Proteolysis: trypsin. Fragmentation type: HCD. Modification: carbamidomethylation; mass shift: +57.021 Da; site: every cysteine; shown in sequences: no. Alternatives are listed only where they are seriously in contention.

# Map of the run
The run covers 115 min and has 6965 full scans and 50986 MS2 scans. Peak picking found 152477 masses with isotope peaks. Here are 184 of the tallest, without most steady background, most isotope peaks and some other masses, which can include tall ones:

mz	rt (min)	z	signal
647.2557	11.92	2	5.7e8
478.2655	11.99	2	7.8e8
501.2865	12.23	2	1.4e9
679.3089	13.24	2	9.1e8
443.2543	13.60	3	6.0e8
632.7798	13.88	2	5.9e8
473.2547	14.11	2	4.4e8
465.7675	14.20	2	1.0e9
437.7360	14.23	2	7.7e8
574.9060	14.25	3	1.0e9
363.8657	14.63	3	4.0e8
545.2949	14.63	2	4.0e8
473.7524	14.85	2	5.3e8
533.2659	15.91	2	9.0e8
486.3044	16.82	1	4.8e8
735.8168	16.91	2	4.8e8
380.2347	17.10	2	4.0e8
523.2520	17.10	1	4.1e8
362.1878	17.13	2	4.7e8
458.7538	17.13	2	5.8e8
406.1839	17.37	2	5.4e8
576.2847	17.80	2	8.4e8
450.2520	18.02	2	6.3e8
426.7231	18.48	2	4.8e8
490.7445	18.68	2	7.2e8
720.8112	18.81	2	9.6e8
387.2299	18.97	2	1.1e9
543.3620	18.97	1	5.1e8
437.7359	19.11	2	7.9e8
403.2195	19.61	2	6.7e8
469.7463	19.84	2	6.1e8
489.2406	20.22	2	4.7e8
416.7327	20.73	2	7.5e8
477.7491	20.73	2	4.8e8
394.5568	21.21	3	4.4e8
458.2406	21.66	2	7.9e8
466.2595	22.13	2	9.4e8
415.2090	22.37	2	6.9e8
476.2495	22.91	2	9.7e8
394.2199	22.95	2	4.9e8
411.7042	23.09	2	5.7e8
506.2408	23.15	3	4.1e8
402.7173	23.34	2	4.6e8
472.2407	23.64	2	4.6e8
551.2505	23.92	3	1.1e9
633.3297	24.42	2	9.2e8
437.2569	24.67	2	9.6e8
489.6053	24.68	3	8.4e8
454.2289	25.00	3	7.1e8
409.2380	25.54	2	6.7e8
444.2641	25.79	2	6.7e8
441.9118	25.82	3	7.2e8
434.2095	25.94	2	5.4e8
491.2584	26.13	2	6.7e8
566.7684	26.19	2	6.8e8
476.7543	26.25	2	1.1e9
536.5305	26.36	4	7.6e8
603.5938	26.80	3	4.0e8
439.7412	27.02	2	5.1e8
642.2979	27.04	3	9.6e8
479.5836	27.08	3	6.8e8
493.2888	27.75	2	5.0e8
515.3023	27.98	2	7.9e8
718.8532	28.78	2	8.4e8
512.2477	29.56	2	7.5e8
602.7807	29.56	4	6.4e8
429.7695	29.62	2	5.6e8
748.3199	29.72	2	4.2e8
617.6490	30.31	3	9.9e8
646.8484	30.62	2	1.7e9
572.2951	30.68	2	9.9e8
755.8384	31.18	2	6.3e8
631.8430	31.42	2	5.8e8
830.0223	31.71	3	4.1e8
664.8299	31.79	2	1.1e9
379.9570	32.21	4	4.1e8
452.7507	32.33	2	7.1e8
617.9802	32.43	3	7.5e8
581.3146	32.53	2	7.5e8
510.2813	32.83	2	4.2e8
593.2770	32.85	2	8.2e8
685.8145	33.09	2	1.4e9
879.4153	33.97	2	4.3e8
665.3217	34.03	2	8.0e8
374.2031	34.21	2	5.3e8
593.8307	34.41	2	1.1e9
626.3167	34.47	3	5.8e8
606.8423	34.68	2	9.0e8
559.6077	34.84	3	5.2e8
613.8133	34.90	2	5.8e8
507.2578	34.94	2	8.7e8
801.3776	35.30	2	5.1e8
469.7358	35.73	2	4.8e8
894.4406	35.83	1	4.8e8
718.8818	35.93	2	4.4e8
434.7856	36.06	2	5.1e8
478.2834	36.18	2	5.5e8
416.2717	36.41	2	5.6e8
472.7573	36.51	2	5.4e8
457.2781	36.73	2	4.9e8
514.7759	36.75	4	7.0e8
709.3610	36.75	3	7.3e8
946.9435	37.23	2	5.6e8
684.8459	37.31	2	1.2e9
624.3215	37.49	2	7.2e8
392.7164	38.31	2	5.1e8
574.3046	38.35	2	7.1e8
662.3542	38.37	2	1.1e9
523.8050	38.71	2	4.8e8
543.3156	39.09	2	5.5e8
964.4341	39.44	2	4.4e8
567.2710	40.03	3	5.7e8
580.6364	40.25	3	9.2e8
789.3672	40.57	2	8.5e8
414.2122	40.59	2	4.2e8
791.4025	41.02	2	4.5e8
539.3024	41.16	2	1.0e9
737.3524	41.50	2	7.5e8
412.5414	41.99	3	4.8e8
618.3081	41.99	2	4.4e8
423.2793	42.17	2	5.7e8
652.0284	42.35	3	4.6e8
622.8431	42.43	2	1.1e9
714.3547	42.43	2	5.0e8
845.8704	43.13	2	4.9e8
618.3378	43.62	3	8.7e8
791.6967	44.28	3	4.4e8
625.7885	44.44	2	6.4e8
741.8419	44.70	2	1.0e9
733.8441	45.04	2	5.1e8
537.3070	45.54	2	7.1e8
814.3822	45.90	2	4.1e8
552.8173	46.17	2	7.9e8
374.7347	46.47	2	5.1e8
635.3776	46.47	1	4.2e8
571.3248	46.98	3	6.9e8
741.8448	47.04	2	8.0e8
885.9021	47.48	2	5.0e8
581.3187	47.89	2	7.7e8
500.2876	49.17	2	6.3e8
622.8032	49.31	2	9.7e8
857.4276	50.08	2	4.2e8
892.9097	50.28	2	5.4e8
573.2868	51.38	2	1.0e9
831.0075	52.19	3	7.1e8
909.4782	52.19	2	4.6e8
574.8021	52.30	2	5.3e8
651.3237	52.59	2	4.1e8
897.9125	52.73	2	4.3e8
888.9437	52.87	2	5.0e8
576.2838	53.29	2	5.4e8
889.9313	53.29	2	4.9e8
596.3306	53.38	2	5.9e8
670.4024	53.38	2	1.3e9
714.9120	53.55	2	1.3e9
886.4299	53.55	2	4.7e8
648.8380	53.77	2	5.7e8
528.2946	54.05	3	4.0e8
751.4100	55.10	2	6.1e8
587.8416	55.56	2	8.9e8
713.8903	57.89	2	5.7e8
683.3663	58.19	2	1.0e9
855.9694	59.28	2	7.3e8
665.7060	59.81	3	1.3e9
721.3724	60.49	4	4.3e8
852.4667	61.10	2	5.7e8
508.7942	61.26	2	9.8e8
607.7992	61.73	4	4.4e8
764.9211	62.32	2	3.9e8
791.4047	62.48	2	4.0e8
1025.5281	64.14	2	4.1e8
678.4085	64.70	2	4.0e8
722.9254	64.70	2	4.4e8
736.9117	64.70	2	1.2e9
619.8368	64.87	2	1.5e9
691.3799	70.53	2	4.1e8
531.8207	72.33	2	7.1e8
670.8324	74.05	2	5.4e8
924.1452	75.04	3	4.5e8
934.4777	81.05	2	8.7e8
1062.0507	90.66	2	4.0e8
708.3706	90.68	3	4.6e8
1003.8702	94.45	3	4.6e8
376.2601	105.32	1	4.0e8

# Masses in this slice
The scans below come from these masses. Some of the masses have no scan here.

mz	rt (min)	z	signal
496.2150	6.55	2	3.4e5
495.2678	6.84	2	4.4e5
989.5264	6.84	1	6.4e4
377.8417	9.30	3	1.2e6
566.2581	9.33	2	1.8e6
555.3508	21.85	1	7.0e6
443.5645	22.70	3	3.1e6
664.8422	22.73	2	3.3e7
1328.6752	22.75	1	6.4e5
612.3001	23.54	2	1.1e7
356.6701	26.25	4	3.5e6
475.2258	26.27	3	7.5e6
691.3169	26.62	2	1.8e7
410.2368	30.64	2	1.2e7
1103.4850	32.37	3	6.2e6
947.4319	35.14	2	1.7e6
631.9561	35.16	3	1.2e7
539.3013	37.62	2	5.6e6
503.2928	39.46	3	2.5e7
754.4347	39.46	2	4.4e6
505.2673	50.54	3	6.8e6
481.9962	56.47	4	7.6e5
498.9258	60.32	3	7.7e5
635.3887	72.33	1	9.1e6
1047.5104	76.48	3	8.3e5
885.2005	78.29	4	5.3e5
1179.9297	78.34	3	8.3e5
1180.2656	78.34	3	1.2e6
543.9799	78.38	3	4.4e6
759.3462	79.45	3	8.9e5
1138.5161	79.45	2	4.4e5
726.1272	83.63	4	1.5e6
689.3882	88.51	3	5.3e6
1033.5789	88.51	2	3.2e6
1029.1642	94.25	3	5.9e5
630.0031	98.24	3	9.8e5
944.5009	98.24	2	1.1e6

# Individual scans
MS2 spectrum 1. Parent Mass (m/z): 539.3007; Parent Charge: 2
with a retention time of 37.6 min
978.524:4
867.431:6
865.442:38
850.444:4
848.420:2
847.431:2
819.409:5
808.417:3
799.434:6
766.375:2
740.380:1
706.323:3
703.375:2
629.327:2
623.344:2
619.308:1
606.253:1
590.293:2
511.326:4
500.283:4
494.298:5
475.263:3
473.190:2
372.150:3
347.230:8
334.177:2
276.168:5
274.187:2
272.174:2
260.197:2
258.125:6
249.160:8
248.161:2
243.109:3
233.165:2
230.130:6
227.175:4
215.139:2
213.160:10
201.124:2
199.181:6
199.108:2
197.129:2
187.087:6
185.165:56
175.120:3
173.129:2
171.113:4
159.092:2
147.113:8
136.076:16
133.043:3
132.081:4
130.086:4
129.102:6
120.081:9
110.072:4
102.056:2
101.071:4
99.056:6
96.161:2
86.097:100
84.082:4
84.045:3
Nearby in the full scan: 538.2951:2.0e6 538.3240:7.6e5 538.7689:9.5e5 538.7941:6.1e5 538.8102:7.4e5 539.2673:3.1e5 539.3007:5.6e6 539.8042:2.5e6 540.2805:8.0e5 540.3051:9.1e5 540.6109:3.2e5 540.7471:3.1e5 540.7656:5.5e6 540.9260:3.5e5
Peak identities:
147.113: y1 +K
260.197: y2 +L
347.230: y3 +S
494.298: y4 +F
623.344: y5 +E
808.417: y7 +GQ
865.442: y8 +G
978.524: y9 +I
213.160: b2 +VI
129.102: y1-H2O
130.086: y1-NH3
847.431: y8-H2O
848.420: y8-NH3
185.165: a2
171.113: IG internal
173.129: SL-CO internal
201.124: SL internal
243.109: GGQ internal
372.150: GGQE internal
84.045: Imm-E-H2O
84.082: Imm-K-NH3
86.097: Imm-L/I
101.071: Imm-Q
102.056: Imm-E
120.081: Imm-F
Suggested sequence: VIGGQEFSLK, near certain

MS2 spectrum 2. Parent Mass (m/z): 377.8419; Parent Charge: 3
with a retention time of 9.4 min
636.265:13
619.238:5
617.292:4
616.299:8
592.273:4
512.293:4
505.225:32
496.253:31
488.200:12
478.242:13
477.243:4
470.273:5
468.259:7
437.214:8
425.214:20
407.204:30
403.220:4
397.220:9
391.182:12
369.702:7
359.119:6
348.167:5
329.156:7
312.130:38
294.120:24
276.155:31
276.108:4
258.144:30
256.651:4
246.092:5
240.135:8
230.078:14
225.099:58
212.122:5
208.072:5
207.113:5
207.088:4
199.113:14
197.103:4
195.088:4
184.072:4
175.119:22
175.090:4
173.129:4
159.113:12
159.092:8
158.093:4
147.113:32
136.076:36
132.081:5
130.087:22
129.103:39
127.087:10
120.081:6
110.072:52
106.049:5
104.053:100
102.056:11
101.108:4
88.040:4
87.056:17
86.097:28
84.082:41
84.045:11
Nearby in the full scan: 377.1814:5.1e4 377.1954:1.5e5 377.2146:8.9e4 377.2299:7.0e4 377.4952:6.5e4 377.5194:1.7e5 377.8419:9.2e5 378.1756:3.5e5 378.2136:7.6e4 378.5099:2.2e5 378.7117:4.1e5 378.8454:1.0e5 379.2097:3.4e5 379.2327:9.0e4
Peak identities:
147.113: y1 +K
276.155: y2 +E
391.182: y3 +D
505.225: y4 +N
636.265: y5 +M
225.099: b2 +SH
312.130: b3 +S
425.214: b4 +I
496.253: b5 +A
129.103: y1-H2O
130.087: y1-NH3
258.144: y2-H2O
488.200: y4-NH3
619.238: y5-NH3
207.088: b2-H2O
294.120: b3-H2O
407.204: b4-H2O
478.242: b5-H2O
197.103: a2
397.220: a4
468.259: a5
230.078: ND internal
246.092: MN internal
359.119: NDE internal
84.045: Imm-E-H2O
84.082: Imm-K-NH3
86.097: Imm-L/I
87.056: Imm-N
88.040: Imm-D
101.108: Imm-K
102.056: Imm-E
104.053: Imm-M
110.072: Imm-H
Suggested sequence: SHSIAMNDEK, near certain

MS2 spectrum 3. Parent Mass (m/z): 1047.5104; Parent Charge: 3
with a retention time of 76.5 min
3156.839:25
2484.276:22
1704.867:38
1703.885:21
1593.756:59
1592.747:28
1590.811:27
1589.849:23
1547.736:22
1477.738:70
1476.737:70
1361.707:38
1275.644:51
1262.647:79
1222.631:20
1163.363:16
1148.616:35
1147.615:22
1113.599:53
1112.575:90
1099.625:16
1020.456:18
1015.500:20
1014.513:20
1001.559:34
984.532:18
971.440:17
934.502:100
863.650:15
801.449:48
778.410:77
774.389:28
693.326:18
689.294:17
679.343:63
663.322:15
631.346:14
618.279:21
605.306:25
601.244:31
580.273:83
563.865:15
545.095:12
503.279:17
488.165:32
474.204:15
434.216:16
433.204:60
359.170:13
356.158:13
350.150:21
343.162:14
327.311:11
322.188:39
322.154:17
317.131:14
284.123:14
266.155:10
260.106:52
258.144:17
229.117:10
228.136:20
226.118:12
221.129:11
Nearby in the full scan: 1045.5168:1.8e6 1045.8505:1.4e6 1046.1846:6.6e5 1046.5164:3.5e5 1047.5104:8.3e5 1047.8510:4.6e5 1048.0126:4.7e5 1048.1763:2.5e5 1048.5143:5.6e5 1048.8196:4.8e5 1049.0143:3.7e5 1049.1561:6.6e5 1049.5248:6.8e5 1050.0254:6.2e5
Peak identities:
503.279: y4
631.346: y5 +Q
801.449: y7 +GI
1001.559: y9 +SL
774.389: y14^2+
1014.513: b9
1592.747: b15
258.144: y2-H2O
984.532: y9-NH3
1147.615: y10-NH3
1148.616: y10-NH3 isotope
1593.756: b15 isotope
Suggested sequence: IVMIDFSHAFASSGEPDNGYSLGIQNLEK with an M+1 precursor, toss-up

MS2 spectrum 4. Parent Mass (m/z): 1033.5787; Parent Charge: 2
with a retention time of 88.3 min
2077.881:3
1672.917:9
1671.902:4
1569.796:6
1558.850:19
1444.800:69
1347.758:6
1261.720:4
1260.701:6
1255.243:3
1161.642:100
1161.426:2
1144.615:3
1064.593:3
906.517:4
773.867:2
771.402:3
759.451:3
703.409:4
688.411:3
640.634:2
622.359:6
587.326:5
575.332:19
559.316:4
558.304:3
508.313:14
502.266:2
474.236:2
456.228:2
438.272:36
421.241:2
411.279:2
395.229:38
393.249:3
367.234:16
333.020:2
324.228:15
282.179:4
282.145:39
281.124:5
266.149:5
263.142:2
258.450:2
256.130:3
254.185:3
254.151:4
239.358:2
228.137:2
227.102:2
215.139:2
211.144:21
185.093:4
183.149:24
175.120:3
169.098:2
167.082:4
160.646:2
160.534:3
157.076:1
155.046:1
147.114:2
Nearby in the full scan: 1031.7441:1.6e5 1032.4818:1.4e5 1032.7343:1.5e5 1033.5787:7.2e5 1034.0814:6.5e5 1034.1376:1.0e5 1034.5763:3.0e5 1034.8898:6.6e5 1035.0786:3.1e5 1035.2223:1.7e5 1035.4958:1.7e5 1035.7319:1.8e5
Peak identities:
175.120: y1 +R
575.332: y5
688.411: y6 +L
759.451: y7 +A
906.517: y8 +F
1064.593: y10 +GT
1161.642: y11 +P
1260.701: y12 +V
1347.758: y13 +S
1444.800: y14 +P
1558.850: y15 +N
1671.902: y16 +L
185.093: b2 +(+42.01)-AA
282.145: b3 +P
395.229: b4 +I
508.313: b5 +L
622.359: b6 +N
558.304: y5-NH3
1144.615: y11-NH3
771.402: y15-NH3^2+
167.082: b2-H2O
254.151: a3
367.234: a4
169.098: AP internal
183.149: PI-CO internal
211.144: PI internal
228.137: LN internal
256.130: PGT internal
282.179: API internal
324.228: PIL internal
438.272: PILN internal
474.236: PGTFA internal
Suggested sequence: (+42.01)-AAPILNPSVPGTFALPFGVR, near certain

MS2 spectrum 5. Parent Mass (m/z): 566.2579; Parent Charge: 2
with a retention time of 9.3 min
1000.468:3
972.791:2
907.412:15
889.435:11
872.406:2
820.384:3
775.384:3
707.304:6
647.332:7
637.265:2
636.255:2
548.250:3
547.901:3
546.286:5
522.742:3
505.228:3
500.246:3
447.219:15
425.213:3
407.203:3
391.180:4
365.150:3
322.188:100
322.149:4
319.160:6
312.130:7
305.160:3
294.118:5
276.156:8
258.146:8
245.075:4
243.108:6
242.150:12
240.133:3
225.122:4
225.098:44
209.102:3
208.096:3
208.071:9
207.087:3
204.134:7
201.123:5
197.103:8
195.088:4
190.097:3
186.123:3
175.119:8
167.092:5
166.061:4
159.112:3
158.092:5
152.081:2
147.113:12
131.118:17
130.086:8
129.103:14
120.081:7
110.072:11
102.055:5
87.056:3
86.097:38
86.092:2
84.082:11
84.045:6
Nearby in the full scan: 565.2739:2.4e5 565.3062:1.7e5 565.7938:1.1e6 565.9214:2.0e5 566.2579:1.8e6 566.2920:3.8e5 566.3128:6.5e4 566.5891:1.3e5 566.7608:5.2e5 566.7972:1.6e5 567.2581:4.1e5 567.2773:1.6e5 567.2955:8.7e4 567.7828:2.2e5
The same neutral mass as scan 2, at another charge and at about the same time. The peaks in common include scan 2's b2, b3, b4, y1, y2, y3, y4 and y5.
Peak identities:
147.113: y1 +K
276.156: y2 +E
391.180: y3 +D
505.228: y4 +N
636.255: y5 +M
707.304: y6 +A
820.384: y7 +I
907.412: y8 +S
522.742: y9^2+ +H
225.098: b2 +SH
312.130: b3 +S
425.213: b4 +I
129.103: y1-H2O
130.086: y1-NH3
258.146: y2-H2O
207.087: b2-H2O
294.118: b3-H2O
407.203: b4-H2O
197.103: a2
84.045: Imm-E-H2O
84.082: Imm-K-NH3
86.097: Imm-L/I
87.056: Imm-N
102.055: Imm-E
110.072: Imm-H
Suggested sequence: SHSIAMNDEK, near certain
Probably mixed in: LQNQTVGADGK, charge 2, m/z 565.79; its peaks: y2 204.134, b2 242.150, y3 319.160, y5 447.219, y6 546.286, y7 647.332, y9 889.435

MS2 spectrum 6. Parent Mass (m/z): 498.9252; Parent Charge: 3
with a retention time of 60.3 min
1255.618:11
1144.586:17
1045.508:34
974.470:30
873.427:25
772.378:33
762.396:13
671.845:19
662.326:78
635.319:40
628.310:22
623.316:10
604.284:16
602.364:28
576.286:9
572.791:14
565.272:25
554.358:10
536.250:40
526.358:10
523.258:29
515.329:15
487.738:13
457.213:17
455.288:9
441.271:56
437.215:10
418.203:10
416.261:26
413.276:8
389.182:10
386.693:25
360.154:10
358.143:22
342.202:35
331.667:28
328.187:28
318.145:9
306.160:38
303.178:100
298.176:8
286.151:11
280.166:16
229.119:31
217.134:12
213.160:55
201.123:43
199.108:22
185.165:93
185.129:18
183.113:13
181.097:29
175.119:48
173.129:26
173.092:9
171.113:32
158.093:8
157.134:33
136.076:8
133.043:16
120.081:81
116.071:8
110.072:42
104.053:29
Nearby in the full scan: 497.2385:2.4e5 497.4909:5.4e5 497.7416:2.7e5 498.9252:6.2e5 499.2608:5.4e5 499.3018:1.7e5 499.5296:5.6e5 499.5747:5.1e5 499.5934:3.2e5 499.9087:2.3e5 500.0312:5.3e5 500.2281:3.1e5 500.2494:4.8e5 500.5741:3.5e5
Peak identities:
175.119: y1 +R
303.178: y2 +Q
418.203: y3 +D
565.272: y4 +F
662.326: y5 +P
331.667: y5^2+
185.129: b2 +AL
158.093: y1-NH3
286.151: y2-NH3
157.134: a2
360.154: PFD internal
120.081: Imm-F
Suggested sequence: ALESFTALPFDQR, near certain

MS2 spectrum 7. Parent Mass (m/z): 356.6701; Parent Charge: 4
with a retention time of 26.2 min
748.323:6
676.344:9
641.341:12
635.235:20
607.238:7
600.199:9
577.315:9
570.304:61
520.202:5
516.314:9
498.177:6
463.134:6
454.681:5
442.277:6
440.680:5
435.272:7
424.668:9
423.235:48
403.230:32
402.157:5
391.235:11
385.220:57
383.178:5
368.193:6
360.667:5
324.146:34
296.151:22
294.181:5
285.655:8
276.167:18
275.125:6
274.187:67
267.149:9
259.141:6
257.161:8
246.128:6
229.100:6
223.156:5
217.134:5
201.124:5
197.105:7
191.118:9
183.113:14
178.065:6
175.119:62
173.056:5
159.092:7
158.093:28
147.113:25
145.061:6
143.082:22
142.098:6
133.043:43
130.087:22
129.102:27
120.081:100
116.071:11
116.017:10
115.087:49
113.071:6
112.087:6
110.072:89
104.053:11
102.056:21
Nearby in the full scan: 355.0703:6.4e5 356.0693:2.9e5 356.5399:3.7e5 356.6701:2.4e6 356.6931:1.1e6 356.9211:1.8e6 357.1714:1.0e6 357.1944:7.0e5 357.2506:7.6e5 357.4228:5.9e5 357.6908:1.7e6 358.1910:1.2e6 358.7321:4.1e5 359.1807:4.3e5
Peak identities:
175.119: y1 +R
274.187: y2 +V
403.230: y3 +E
516.314: y4 +I
676.344: y5 +C
173.056: b2 +DG
498.177: b5 +GMH
635.235: b6 +H
748.323: b7 +I
454.681: b8^2+ +C
158.093: y1-NH3
257.161: y2-NH3
385.220: y3-H2O
145.061: a2
607.238: a6
102.056: Imm-E
104.053: Imm-M
110.072: Imm-H
112.087: Imm-R-NH3
133.043: Imm-C(cam)
Suggested sequence: DGGMHHICIEVR, near certain

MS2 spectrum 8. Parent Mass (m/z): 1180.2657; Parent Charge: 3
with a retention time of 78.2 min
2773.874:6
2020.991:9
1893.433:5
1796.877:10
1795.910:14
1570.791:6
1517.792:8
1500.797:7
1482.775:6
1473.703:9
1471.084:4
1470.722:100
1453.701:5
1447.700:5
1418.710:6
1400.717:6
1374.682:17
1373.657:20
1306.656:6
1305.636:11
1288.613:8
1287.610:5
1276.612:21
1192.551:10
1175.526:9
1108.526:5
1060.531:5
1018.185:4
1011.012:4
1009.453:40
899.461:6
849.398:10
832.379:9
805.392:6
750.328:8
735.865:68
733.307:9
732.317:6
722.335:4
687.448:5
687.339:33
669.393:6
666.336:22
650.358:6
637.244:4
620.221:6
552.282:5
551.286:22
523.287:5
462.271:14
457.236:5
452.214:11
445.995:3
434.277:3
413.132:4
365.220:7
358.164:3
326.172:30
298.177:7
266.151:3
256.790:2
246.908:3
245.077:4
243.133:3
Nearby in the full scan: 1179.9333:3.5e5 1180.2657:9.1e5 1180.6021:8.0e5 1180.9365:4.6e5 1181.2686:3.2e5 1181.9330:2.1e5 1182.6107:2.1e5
Peak identities:
666.336: y5
1009.453: y8 +PMD
1108.526: y9 +V
1276.612: y11 +PA
1373.657: y12 +P
687.339: y12^2+
1470.722: y13 +P
735.865: y13^2+
1795.910: y16 +PEV
2020.991: y18 +PQ
1011.012: y18^2+
1060.531: y19^2+ +V
637.244: b5
750.328: b6 +L
849.398: b7 +V
1192.551: b10 +SQQ
1305.636: b11 +I
1418.710: b12 +I
1517.792: b13 +V
1453.701: y13-NH3
620.221: b5-NH3
732.317: b6-H2O
733.307: b6-NH3
832.379: b7-NH3
1175.526: b10-NH3
1287.610: b11-H2O
1288.613: b11-NH3
1400.717: b12-H2O
722.335: a6
243.133: EL internal
245.077: DE internal
266.151: PPA internal
326.172: PEV internal
358.164: DEL internal
365.220: PPAV internal
452.214: PQPE internal
462.271: PPPAV internal
551.286: PQPEV internal
Suggested sequence: QTYDELVSQQIIVPQPEVPPPAVPMDYAWAR with an M+1 precursor, very likely

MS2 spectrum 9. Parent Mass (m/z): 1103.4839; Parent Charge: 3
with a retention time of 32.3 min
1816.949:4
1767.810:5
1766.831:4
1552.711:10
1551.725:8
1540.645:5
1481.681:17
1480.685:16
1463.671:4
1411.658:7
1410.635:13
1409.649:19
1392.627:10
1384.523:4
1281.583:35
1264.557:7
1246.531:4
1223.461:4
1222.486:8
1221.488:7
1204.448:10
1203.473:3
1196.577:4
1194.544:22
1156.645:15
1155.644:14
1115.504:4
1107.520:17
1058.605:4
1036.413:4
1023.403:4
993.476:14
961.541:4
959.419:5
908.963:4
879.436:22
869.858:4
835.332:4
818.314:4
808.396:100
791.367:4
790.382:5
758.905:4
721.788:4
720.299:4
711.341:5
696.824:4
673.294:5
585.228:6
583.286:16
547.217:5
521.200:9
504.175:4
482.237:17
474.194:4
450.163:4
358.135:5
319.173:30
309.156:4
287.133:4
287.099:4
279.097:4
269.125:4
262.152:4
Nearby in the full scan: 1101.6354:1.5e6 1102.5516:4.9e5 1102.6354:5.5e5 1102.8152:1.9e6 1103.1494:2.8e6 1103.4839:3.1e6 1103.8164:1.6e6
Peak identities: -
Suggested sequence: none found

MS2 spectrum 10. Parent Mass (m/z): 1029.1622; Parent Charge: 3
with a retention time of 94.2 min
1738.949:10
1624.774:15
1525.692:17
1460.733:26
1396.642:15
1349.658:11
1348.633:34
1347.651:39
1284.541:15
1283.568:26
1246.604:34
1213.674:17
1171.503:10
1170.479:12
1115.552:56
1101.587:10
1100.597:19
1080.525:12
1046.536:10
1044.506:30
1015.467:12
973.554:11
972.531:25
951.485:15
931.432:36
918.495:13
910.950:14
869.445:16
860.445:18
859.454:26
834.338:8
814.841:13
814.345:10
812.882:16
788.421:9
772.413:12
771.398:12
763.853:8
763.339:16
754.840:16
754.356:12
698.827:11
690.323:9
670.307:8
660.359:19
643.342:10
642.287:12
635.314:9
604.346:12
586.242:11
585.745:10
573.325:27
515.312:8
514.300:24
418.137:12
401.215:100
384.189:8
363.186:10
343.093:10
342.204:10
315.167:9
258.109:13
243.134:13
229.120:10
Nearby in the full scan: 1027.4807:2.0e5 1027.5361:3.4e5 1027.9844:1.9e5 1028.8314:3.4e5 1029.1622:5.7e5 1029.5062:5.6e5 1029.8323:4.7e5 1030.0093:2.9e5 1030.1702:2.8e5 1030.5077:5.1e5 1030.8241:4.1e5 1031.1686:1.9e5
Peak identities:
401.215: y3 +PER
514.300: y4 +L
643.342: y5 +E
771.398: y6 +Q
931.432: y7 +C
1044.506: y8 +I
1115.552: y9 +A
1246.604: y10 +M
1347.651: y11 +T
1460.733: y12 +L
1170.479: b10
585.745: b10^2+
1283.568: b11 +L
642.287: b11^2+
1396.642: b12 +L
698.827: b12^2+
1525.692: b13 +E
763.339: b13^2+
1624.774: b14 +V
812.882: b14^2+
384.189: y3-NH3
690.323: b12-NH3^2+
754.356: b13-H2O^2+
754.840: b13-NH3^2+
910.950: b16-H2O^2+
229.120: EV internal
243.134: EL internal
258.109: QE internal
342.204: LEV internal
418.137: CQE internal
586.242: b10^2+ isotope
Suggested sequence: TSQPHFNNDELLEVLTMAICQELPER with an M+1 precursor, near certain

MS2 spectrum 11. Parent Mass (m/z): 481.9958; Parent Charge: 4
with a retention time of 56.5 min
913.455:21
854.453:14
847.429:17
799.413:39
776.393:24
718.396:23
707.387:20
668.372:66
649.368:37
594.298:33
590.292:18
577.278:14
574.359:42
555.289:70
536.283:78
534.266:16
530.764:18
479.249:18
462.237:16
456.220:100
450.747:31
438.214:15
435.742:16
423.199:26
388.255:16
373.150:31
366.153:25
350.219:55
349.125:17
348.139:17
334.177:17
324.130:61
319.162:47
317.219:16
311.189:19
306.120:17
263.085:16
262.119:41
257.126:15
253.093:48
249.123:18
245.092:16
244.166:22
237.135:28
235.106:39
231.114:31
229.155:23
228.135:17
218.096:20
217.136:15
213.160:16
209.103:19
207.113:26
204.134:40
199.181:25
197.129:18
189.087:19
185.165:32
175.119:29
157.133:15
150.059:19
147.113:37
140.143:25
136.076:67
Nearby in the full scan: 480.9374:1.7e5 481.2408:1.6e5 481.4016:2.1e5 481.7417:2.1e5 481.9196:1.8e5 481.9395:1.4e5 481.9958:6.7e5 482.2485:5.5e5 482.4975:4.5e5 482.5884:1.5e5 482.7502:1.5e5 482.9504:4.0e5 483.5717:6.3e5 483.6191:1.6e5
Peak identities:
147.113: y1 +K
204.134: y2 +G
319.162: y3 +D
456.220: y4 +H
555.289: y5 +V
668.372: y6 +L
799.413: y7 +M
913.455: y8 +N
530.764: y9^2+ +F
213.160: b2 +LV
350.219: b3 +H
536.283: b5 +AD
649.368: b6 +L
438.214: y4-H2O
847.429: b8-H2O
185.165: a2
324.130: HAD internal
423.199: VHAD internal
Suggested sequence: LVHADLSEFNMLVHDGK, near certain

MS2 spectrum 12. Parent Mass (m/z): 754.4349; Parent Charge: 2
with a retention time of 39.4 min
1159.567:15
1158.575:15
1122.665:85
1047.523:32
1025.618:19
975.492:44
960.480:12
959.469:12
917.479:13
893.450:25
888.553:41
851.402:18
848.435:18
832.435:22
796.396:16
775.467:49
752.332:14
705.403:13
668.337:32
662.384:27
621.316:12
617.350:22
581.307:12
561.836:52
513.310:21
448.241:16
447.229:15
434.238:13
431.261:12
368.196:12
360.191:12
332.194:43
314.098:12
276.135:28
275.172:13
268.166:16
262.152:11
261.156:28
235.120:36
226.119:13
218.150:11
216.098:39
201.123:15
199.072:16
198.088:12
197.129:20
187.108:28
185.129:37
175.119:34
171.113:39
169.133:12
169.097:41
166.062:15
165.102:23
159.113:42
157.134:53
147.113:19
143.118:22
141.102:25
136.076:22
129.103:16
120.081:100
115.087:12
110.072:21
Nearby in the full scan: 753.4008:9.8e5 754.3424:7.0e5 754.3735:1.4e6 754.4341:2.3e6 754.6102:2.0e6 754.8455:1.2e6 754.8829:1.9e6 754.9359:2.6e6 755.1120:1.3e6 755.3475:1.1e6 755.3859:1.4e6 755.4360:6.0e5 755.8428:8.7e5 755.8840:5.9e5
Peak identities:
175.119: y1 +R
262.152: y2 +S
662.384: y6
775.467: y7 +I
888.553: y8 +L
1025.618: y9 +H
513.310: y9^2+
1122.665: y10 +P
561.836: y10^2+
171.113: b2 +VA
617.350: y11-NH3^2+
368.196: b4-H2O
143.118: a2
110.072: Imm-H
Suggested sequence: VASQPHLITSLVSR, near certain

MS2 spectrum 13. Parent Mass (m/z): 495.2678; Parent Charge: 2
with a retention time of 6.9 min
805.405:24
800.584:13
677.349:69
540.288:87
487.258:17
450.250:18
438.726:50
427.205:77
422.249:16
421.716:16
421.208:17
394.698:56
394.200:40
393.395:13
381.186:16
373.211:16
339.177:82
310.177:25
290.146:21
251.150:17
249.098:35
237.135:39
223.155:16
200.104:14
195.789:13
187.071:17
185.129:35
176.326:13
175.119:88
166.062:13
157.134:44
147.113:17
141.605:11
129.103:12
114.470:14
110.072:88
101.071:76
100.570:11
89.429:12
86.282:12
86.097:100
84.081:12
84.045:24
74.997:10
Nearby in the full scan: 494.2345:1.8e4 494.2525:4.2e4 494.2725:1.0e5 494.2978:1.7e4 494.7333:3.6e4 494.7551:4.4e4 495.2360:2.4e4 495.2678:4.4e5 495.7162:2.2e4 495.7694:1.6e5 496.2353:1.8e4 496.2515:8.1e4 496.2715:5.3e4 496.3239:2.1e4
Peak identities:
175.119: y1 +R
290.146: y2 +D
427.205: y3 +H
540.288: y4 +I
677.349: y5 +H
339.177: y5^2+
805.405: y6 +Q
438.726: y7^2+ +A
185.129: b2 +LA
450.250: b4 +QH
394.200: y6-H2O^2+
394.698: y6-NH3^2+
157.134: a2
422.249: a4
200.104: AQ internal
223.155: HI-CO internal
251.150: HI internal
84.045: Imm-Q-NH3
86.097: Imm-L/I
101.071: Imm-Q
110.072: Imm-H
Suggested sequence: LAQHIHDR, near certain

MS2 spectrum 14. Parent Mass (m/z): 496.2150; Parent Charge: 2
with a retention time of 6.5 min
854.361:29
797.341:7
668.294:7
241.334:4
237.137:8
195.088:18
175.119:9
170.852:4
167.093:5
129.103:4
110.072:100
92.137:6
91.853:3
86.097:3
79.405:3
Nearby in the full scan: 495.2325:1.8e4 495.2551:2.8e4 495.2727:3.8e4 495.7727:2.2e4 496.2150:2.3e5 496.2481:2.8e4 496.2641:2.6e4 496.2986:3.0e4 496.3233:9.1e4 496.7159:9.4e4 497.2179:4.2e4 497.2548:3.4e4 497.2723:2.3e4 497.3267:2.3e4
Peak identities:
175.119: y1 +R
668.294: y5
797.341: y6 +E
854.361: y7 +G
195.088: b2 +HG
167.093: a2
110.072: Imm-H
Suggested sequence: HGESEYNR, near certain

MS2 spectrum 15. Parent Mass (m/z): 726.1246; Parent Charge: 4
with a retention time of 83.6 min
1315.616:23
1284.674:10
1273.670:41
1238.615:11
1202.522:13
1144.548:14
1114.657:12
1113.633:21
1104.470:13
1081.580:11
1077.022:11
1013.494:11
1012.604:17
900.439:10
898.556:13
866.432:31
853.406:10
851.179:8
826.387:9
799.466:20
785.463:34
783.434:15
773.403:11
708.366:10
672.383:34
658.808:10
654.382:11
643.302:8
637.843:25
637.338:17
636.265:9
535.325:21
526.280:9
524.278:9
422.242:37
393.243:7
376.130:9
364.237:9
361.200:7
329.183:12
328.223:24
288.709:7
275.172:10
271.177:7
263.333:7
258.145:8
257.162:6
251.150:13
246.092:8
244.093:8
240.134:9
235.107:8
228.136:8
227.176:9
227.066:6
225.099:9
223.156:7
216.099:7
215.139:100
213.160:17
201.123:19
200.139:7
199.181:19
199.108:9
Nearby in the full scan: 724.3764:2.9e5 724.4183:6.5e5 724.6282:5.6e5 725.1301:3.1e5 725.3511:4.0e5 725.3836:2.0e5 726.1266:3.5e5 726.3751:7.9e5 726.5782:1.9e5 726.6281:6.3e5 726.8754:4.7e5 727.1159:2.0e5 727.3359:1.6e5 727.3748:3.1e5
Peak identities:
275.172: y2 +QK
422.242: y3 +F
535.325: y4 +L
672.383: y5 +H
785.463: y6 +I
393.243: y6^2+
898.556: y7 +I
1012.604: y8 +N
1113.633: y9 +T
1273.670: y10 +C
637.338: y10^2+
215.139: b2 +TL
328.223: b3 +L
257.162: y2-H2O
258.145: y2-NH3
199.181: LL-CO internal
200.139: NI-CO internal
213.160: LV internal
216.099: SQ internal
223.156: IH-CO internal
225.099: SH internal
227.176: LL internal
228.136: NI internal
244.093: QD internal
246.092: MN internal
251.150: IH internal
329.183: TNI internal
364.237: IIH internal
376.130: CTN internal
526.280: HLFQ internal
637.843: y10^2+ isotope
Suggested sequence: TLLVVSHSQDFMNGVCTNIIHLFQK, very likely

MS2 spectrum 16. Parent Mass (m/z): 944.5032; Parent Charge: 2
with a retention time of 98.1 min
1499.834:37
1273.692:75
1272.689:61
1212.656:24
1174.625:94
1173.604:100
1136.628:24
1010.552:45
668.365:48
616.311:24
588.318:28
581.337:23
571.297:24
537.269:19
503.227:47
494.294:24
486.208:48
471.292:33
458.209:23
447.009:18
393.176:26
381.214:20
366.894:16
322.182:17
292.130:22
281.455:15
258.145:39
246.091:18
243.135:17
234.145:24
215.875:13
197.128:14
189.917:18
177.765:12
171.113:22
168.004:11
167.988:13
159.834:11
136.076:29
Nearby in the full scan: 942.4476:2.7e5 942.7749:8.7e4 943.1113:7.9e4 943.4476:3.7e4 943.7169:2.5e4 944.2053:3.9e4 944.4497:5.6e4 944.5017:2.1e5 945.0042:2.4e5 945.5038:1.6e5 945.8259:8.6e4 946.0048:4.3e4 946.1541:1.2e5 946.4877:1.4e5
Peak identities:
234.145: y2 +SK
381.214: y3 +F
494.294: y4 +L
581.337: y5 +S
668.365: y6 +S
1010.552: y9 +QTI
1173.604: y10 +Y
1272.689: y11 +V
1499.834: y13 +NL
171.113: b2 +IG
258.145: b3 +S
503.227: b5 +MN
616.311: b6 +L
486.208: b5-NH3
588.318: a6
246.091: MN internal
292.130: YQ internal
393.176: YQT internal
136.076: Imm-Y
1273.692: y11 isotope
Suggested sequence: IGSMNLVYQTISSLFSK, near certain

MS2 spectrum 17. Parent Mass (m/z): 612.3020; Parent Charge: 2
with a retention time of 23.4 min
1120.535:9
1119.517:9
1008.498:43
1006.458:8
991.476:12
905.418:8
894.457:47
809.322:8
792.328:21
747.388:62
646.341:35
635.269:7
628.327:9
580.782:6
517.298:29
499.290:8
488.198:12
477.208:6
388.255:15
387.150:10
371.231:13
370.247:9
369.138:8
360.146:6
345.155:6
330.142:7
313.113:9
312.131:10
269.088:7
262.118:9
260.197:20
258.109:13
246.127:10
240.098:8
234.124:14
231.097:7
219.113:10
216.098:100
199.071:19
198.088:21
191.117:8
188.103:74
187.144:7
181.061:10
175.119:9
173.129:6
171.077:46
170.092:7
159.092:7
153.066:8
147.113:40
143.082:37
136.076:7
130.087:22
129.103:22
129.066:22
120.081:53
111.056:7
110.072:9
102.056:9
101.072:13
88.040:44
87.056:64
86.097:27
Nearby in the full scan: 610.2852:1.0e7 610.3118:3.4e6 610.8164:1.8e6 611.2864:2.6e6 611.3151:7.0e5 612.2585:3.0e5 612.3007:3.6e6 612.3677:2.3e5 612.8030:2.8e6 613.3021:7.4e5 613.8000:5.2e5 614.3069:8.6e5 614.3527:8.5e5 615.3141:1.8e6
Peak identities:
147.113: y1 +K
260.197: y2 +I
388.255: y3 +Q
517.298: y4 +E
646.341: y5 +E
747.388: y6 +T
894.457: y7 +F
1008.498: y8 +N
216.098: b2 +NT
330.142: b3 +N
477.208: b4 +F
129.103: y1-H2O
130.087: y1-NH3
370.247: y3-H2O
371.231: y3-NH3
499.290: y4-H2O
628.327: y5-H2O
991.476: y8-NH3
198.088: b2-H2O
199.071: b2-NH3
312.131: b3-H2O
313.113: b3-NH3
87.056: a1
188.103: a2
231.097: TE internal
234.124: NF-CO internal
240.098: EQ-H2O internal
258.109: EQ internal
262.118: NF internal
369.138: EEQ-H2O internal
387.150: EEQ internal
488.198: TEEQ internal
86.097: Imm-L/I
101.072: Imm-Q
102.056: Imm-E
120.081: Imm-F
Suggested sequence: NTNFTEEQIK, near certain

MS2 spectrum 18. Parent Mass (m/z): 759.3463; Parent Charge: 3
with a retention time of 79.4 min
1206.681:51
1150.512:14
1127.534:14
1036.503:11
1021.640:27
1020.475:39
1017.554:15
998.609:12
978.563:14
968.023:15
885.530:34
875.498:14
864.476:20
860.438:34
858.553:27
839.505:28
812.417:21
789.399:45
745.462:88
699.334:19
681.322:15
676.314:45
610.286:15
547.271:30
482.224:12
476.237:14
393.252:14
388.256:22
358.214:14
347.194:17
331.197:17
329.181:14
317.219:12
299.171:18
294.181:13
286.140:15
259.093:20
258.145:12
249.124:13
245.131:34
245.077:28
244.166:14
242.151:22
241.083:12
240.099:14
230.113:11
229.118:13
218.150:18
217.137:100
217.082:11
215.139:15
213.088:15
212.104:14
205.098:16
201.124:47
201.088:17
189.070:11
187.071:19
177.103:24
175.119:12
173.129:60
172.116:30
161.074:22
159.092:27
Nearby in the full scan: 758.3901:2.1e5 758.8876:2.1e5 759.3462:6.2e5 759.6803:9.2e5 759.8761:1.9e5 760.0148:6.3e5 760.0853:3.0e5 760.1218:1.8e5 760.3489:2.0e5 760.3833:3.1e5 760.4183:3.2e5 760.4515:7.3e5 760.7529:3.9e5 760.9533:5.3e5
Peak identities:
218.150: y2 +AK
347.194: y3 +E
476.237: y4 +E
547.271: y5 +A
676.314: y6 +E
789.399: y7 +L
860.438: y8 +A
1020.475: y9 +C
259.093: b2 +EE
699.334: b6
812.417: b7 +L
1127.534: b10 +DEA
201.124: y2-NH3
329.181: y3-H2O
241.083: b2-H2O
482.224: b4-H2O
610.286: b5-H2O
681.322: b6-H2O
Suggested sequence: EELQQALDEAECALEAEEAK, near certain

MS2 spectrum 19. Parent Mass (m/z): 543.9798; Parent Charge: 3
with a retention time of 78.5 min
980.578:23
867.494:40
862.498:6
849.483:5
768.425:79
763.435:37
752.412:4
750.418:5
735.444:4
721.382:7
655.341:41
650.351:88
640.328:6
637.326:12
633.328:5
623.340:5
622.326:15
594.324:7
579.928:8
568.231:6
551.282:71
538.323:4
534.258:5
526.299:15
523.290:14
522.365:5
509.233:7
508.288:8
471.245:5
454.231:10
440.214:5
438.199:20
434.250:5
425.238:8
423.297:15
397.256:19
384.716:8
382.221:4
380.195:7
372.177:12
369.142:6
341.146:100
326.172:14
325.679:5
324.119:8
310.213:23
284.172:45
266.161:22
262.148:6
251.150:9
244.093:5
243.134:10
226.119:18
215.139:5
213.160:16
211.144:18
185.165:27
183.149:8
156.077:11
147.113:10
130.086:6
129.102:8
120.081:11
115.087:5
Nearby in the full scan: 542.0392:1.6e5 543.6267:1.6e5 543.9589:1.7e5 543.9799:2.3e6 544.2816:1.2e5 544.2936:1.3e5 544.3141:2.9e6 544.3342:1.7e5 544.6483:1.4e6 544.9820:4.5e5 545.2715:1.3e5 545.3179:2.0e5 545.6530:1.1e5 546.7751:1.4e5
Peak identities:
147.113: y1 +K
284.172: y2 +H
397.256: y3 +L
526.299: y4 +E
655.341: y5 +E
768.425: y6 +L
384.716: y6^2+
867.494: y7 +V
434.250: y7^2+
980.578: y8 +L
226.119: b2 +PQ
341.146: b3 +D
438.199: b4 +P
551.282: b5 +L
650.351: b6 +V
763.435: b7 +L
862.498: b8 +V
129.102: y1-H2O
130.086: y1-NH3
266.161: y2-H2O
508.288: y4-H2O
637.326: y5-H2O
750.418: y6-H2O
849.483: y7-H2O
324.119: b3-NH3
534.258: b5-NH3
633.328: b6-NH3
523.290: a5
735.444: a7
183.149: PL-CO internal
185.165: LV-CO internal
211.144: PL internal
213.160: LV internal
215.139: LE-CO internal
243.134: LE internal
244.093: QD internal
251.150: LH internal
310.213: PLV internal
326.172: DPL internal
372.177: LEE internal
380.195: ELH internal
423.297: PLVL internal
425.238: DPLV internal
454.231: QDPL internal
471.245: VLEE internal
509.233: EELH internal
522.365: PLVLV internal
Suggested sequence: PQDPLVLVLEELHK, near certain

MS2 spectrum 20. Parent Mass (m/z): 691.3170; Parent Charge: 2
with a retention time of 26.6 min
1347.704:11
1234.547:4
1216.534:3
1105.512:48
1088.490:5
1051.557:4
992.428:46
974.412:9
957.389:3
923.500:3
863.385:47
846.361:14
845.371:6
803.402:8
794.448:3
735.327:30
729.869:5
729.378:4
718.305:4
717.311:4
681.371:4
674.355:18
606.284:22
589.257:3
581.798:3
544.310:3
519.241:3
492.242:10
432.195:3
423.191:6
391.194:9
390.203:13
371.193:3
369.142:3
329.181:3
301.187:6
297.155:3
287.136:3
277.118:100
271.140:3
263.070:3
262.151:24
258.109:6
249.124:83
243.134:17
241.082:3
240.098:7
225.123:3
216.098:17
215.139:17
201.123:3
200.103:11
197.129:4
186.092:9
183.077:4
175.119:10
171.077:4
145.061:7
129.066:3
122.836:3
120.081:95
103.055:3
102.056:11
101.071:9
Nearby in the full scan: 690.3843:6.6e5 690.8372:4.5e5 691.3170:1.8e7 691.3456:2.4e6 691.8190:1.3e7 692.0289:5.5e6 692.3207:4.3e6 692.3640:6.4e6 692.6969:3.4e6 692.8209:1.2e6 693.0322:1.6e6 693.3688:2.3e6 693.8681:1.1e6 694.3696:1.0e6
Peak identities:
175.119: y1 +R
262.151: y2 +S
391.194: y3 +E
492.242: y4 +T
606.284: y5 +N
735.327: y6 +E
863.385: y7 +Q
432.195: y7^2+
992.428: y8 +E
1105.512: y9 +L
1234.547: y10 +E
277.118: b2 +FE
390.203: b3 +L
519.241: b4 +E
589.257: y5-NH3
717.311: y6-H2O
718.305: y6-NH3
845.371: y7-H2O
846.361: y7-NH3
423.191: y7-H2O^2+
1088.490: y9-NH3
1216.534: y10-H2O
974.412: b8-NH3
249.124: a2
215.139: EL-CO internal
216.098: NT internal
225.123: EL-H2O internal
240.098: EQ-H2O internal
243.134: EL internal
258.109: EQ internal
371.193: LEQ internal
101.071: Imm-Q
102.056: Imm-E
120.081: Imm-F
Suggested sequence: FELEQENTESR, near certain

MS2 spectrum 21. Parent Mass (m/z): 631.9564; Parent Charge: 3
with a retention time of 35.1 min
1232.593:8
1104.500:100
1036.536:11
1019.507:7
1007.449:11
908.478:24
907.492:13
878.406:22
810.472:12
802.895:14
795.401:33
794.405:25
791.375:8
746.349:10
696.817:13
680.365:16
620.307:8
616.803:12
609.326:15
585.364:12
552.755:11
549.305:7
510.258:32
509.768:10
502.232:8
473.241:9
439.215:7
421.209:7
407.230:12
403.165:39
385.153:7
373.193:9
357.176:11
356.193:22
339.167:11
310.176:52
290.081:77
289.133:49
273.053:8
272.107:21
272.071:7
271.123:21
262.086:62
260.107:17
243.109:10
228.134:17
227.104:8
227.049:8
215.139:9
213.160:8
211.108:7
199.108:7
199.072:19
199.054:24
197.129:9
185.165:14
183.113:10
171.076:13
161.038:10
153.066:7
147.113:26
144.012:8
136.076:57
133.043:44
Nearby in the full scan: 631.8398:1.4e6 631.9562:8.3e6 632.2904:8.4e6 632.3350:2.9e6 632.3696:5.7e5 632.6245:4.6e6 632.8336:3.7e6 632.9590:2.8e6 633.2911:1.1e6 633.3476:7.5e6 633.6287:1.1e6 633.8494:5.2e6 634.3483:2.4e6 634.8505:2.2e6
Peak identities:
147.113: y1 +K
310.176: y2 +Y
473.241: y3 +Y
620.307: y4 +F
791.375: y6 +GN
878.406: y7 +S
1007.449: y8 +E
1104.500: y9 +P
552.755: y9^2+
1232.593: y10 +K
616.803: y10^2+
696.817: y11^2+ +C
746.349: y12^2+ +V
802.895: y13^2+ +L
290.081: b2 +CE
403.165: b3 +L
502.232: b4 +V
272.071: b2-H2O
385.153: b3-H2O
133.043: a1
262.086: a2
185.165: LV-CO internal
199.108: PE-CO internal
213.160: LV internal
227.104: PE internal
260.107: VC internal
289.133: CK internal
373.193: LVC internal
136.076: Imm-Y
Suggested sequence: CELVCKPESGNFYYK, near certain

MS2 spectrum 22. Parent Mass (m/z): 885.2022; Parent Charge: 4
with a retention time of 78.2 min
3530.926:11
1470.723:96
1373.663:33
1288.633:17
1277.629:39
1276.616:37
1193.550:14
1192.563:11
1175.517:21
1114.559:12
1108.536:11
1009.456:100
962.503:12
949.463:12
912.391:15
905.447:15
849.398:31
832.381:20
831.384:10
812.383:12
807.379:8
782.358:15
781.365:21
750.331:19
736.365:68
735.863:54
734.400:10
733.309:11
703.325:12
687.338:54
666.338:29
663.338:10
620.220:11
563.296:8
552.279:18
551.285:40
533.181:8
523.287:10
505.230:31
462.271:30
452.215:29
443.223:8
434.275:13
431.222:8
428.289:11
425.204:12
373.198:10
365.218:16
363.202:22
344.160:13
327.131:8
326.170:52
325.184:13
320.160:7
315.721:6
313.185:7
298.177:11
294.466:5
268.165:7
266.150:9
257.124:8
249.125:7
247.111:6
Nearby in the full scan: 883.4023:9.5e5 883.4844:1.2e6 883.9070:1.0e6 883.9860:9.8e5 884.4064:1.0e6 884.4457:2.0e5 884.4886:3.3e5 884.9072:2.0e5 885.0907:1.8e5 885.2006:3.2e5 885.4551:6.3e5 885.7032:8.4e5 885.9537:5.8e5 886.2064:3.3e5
Peak identities:
666.338: y5
781.365: y6 +D
912.391: y7 +M
1009.456: y8 +P
505.230: y8^2+
1108.536: y9 +V
1276.616: y11 +PA
1373.663: y12 +P
687.338: y12^2+
1470.723: y13 +P
735.863: y13^2+
750.331: b6
849.398: b7 +V
1192.563: b10 +SQQ
620.220: b5-NH3
733.309: b6-NH3
831.384: b7-H2O
832.381: b7-NH3
1175.517: b10-NH3
257.124: QQ internal
266.150: PPA internal
268.165: PAV internal
326.170: PEV internal
344.160: SQQ internal
363.202: PPPA internal
365.218: PPAV internal
443.223: VSQQ internal
452.215: PQPE internal
462.271: PPPAV internal
551.285: PQPEV internal
736.365: y13^2+ isotope
1277.629: y11 isotope
Suggested sequence: QTYDELVSQQIIVPQPEVPPPAVPMDYAWAR, very likely

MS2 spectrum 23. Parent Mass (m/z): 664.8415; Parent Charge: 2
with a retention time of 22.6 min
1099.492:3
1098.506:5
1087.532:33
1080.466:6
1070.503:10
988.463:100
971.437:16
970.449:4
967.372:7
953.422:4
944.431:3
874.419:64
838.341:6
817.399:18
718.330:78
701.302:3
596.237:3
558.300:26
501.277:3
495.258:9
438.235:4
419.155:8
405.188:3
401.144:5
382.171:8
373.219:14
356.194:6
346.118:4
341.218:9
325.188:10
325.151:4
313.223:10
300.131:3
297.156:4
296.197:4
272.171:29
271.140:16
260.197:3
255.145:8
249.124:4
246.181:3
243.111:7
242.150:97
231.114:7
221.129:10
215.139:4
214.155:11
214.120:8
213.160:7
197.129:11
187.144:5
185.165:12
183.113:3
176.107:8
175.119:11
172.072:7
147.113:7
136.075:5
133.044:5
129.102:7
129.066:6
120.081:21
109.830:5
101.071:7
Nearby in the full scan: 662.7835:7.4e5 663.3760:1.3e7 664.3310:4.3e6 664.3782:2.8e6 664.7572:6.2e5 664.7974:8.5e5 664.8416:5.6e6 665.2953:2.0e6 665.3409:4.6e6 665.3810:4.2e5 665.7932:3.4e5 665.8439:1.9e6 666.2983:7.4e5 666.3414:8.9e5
Peak identities:
175.119: y1 +R
272.171: y2 +P
373.219: y3 +T
501.277: y4 +Q
558.300: y5 +G
718.330: y6 +C
817.399: y7 +V
874.419: y8 +G
988.463: y9 +N
1087.532: y10 +V
129.066: b2 +GA
242.150: b3 +I
341.218: b4 +V
255.145: y2-NH3
356.194: y3-NH3
701.302: y6-NH3
970.449: y9-H2O
971.437: y9-NH3
1070.503: y10-NH3
438.235: b5-NH3
495.258: b6-NH3
101.071: a2
214.155: a3
313.223: a4
172.072: NG internal
185.165: IV-CO internal
213.160: IV internal
214.120: VN internal
271.140: VNG internal
346.118: CGQ internal
133.044: Imm-C(cam)
Suggested sequence: GAIVNGVCGQTPR, near certain

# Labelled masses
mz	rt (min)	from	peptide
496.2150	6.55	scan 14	HGESEYNR
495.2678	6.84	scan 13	LAQHIHDR
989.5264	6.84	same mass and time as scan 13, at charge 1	LAQHIHDR
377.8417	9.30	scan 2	SHSIAMNDEK
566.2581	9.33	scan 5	SHSIAMNDEK
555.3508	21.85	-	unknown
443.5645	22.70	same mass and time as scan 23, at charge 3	GAIVNGVCGQTPR
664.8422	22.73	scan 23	GAIVNGVCGQTPR
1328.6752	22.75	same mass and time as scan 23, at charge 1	GAIVNGVCGQTPR
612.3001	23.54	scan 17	NTNFTEEQIK
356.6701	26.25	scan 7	DGGMHHICIEVR
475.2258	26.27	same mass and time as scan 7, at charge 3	DGGMHHICIEVR
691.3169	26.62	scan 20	FELEQENTESR
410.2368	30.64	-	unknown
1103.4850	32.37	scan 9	unknown
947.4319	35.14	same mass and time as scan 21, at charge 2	CELVCKPESGNFYYK
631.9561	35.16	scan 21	CELVCKPESGNFYYK
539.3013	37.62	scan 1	VIGGQEFSLK
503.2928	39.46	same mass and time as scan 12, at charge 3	VASQPHLITSLVSR
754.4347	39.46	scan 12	VASQPHLITSLVSR
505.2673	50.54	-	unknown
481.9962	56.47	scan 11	LVHADLSEFNMLVHDGK
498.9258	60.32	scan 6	ALESFTALPFDQR
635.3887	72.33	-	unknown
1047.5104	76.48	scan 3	IVMIDFSHAFASSGEPDNGYSLGIQNLEK with an M+1 precursor (uncertain)
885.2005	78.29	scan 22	QTYDELVSQQIIVPQPEVPPPAVPMDYAWAR
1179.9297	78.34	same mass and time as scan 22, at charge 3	QTYDELVSQQIIVPQPEVPPPAVPMDYAWAR
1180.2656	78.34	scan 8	QTYDELVSQQIIVPQPEVPPPAVPMDYAWAR with an M+1 precursor
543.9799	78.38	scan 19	PQDPLVLVLEELHK
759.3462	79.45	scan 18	EELQQALDEAECALEAEEAK
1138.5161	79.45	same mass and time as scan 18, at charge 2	EELQQALDEAECALEAEEAK
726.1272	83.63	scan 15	TLLVVSHSQDFMNGVCTNIIHLFQK
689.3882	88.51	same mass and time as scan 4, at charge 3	(+42.01)-AAPILNPSVPGTFALPFGVR
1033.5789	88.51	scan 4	(+42.01)-AAPILNPSVPGTFALPFGVR
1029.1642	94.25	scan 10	TSQPHFNNDELLEVLTMAICQELPER with an M+1 precursor
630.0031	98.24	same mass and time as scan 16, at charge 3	IGSMNLVYQTISSLFSK
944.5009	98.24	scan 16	IGSMNLVYQTISSLFSK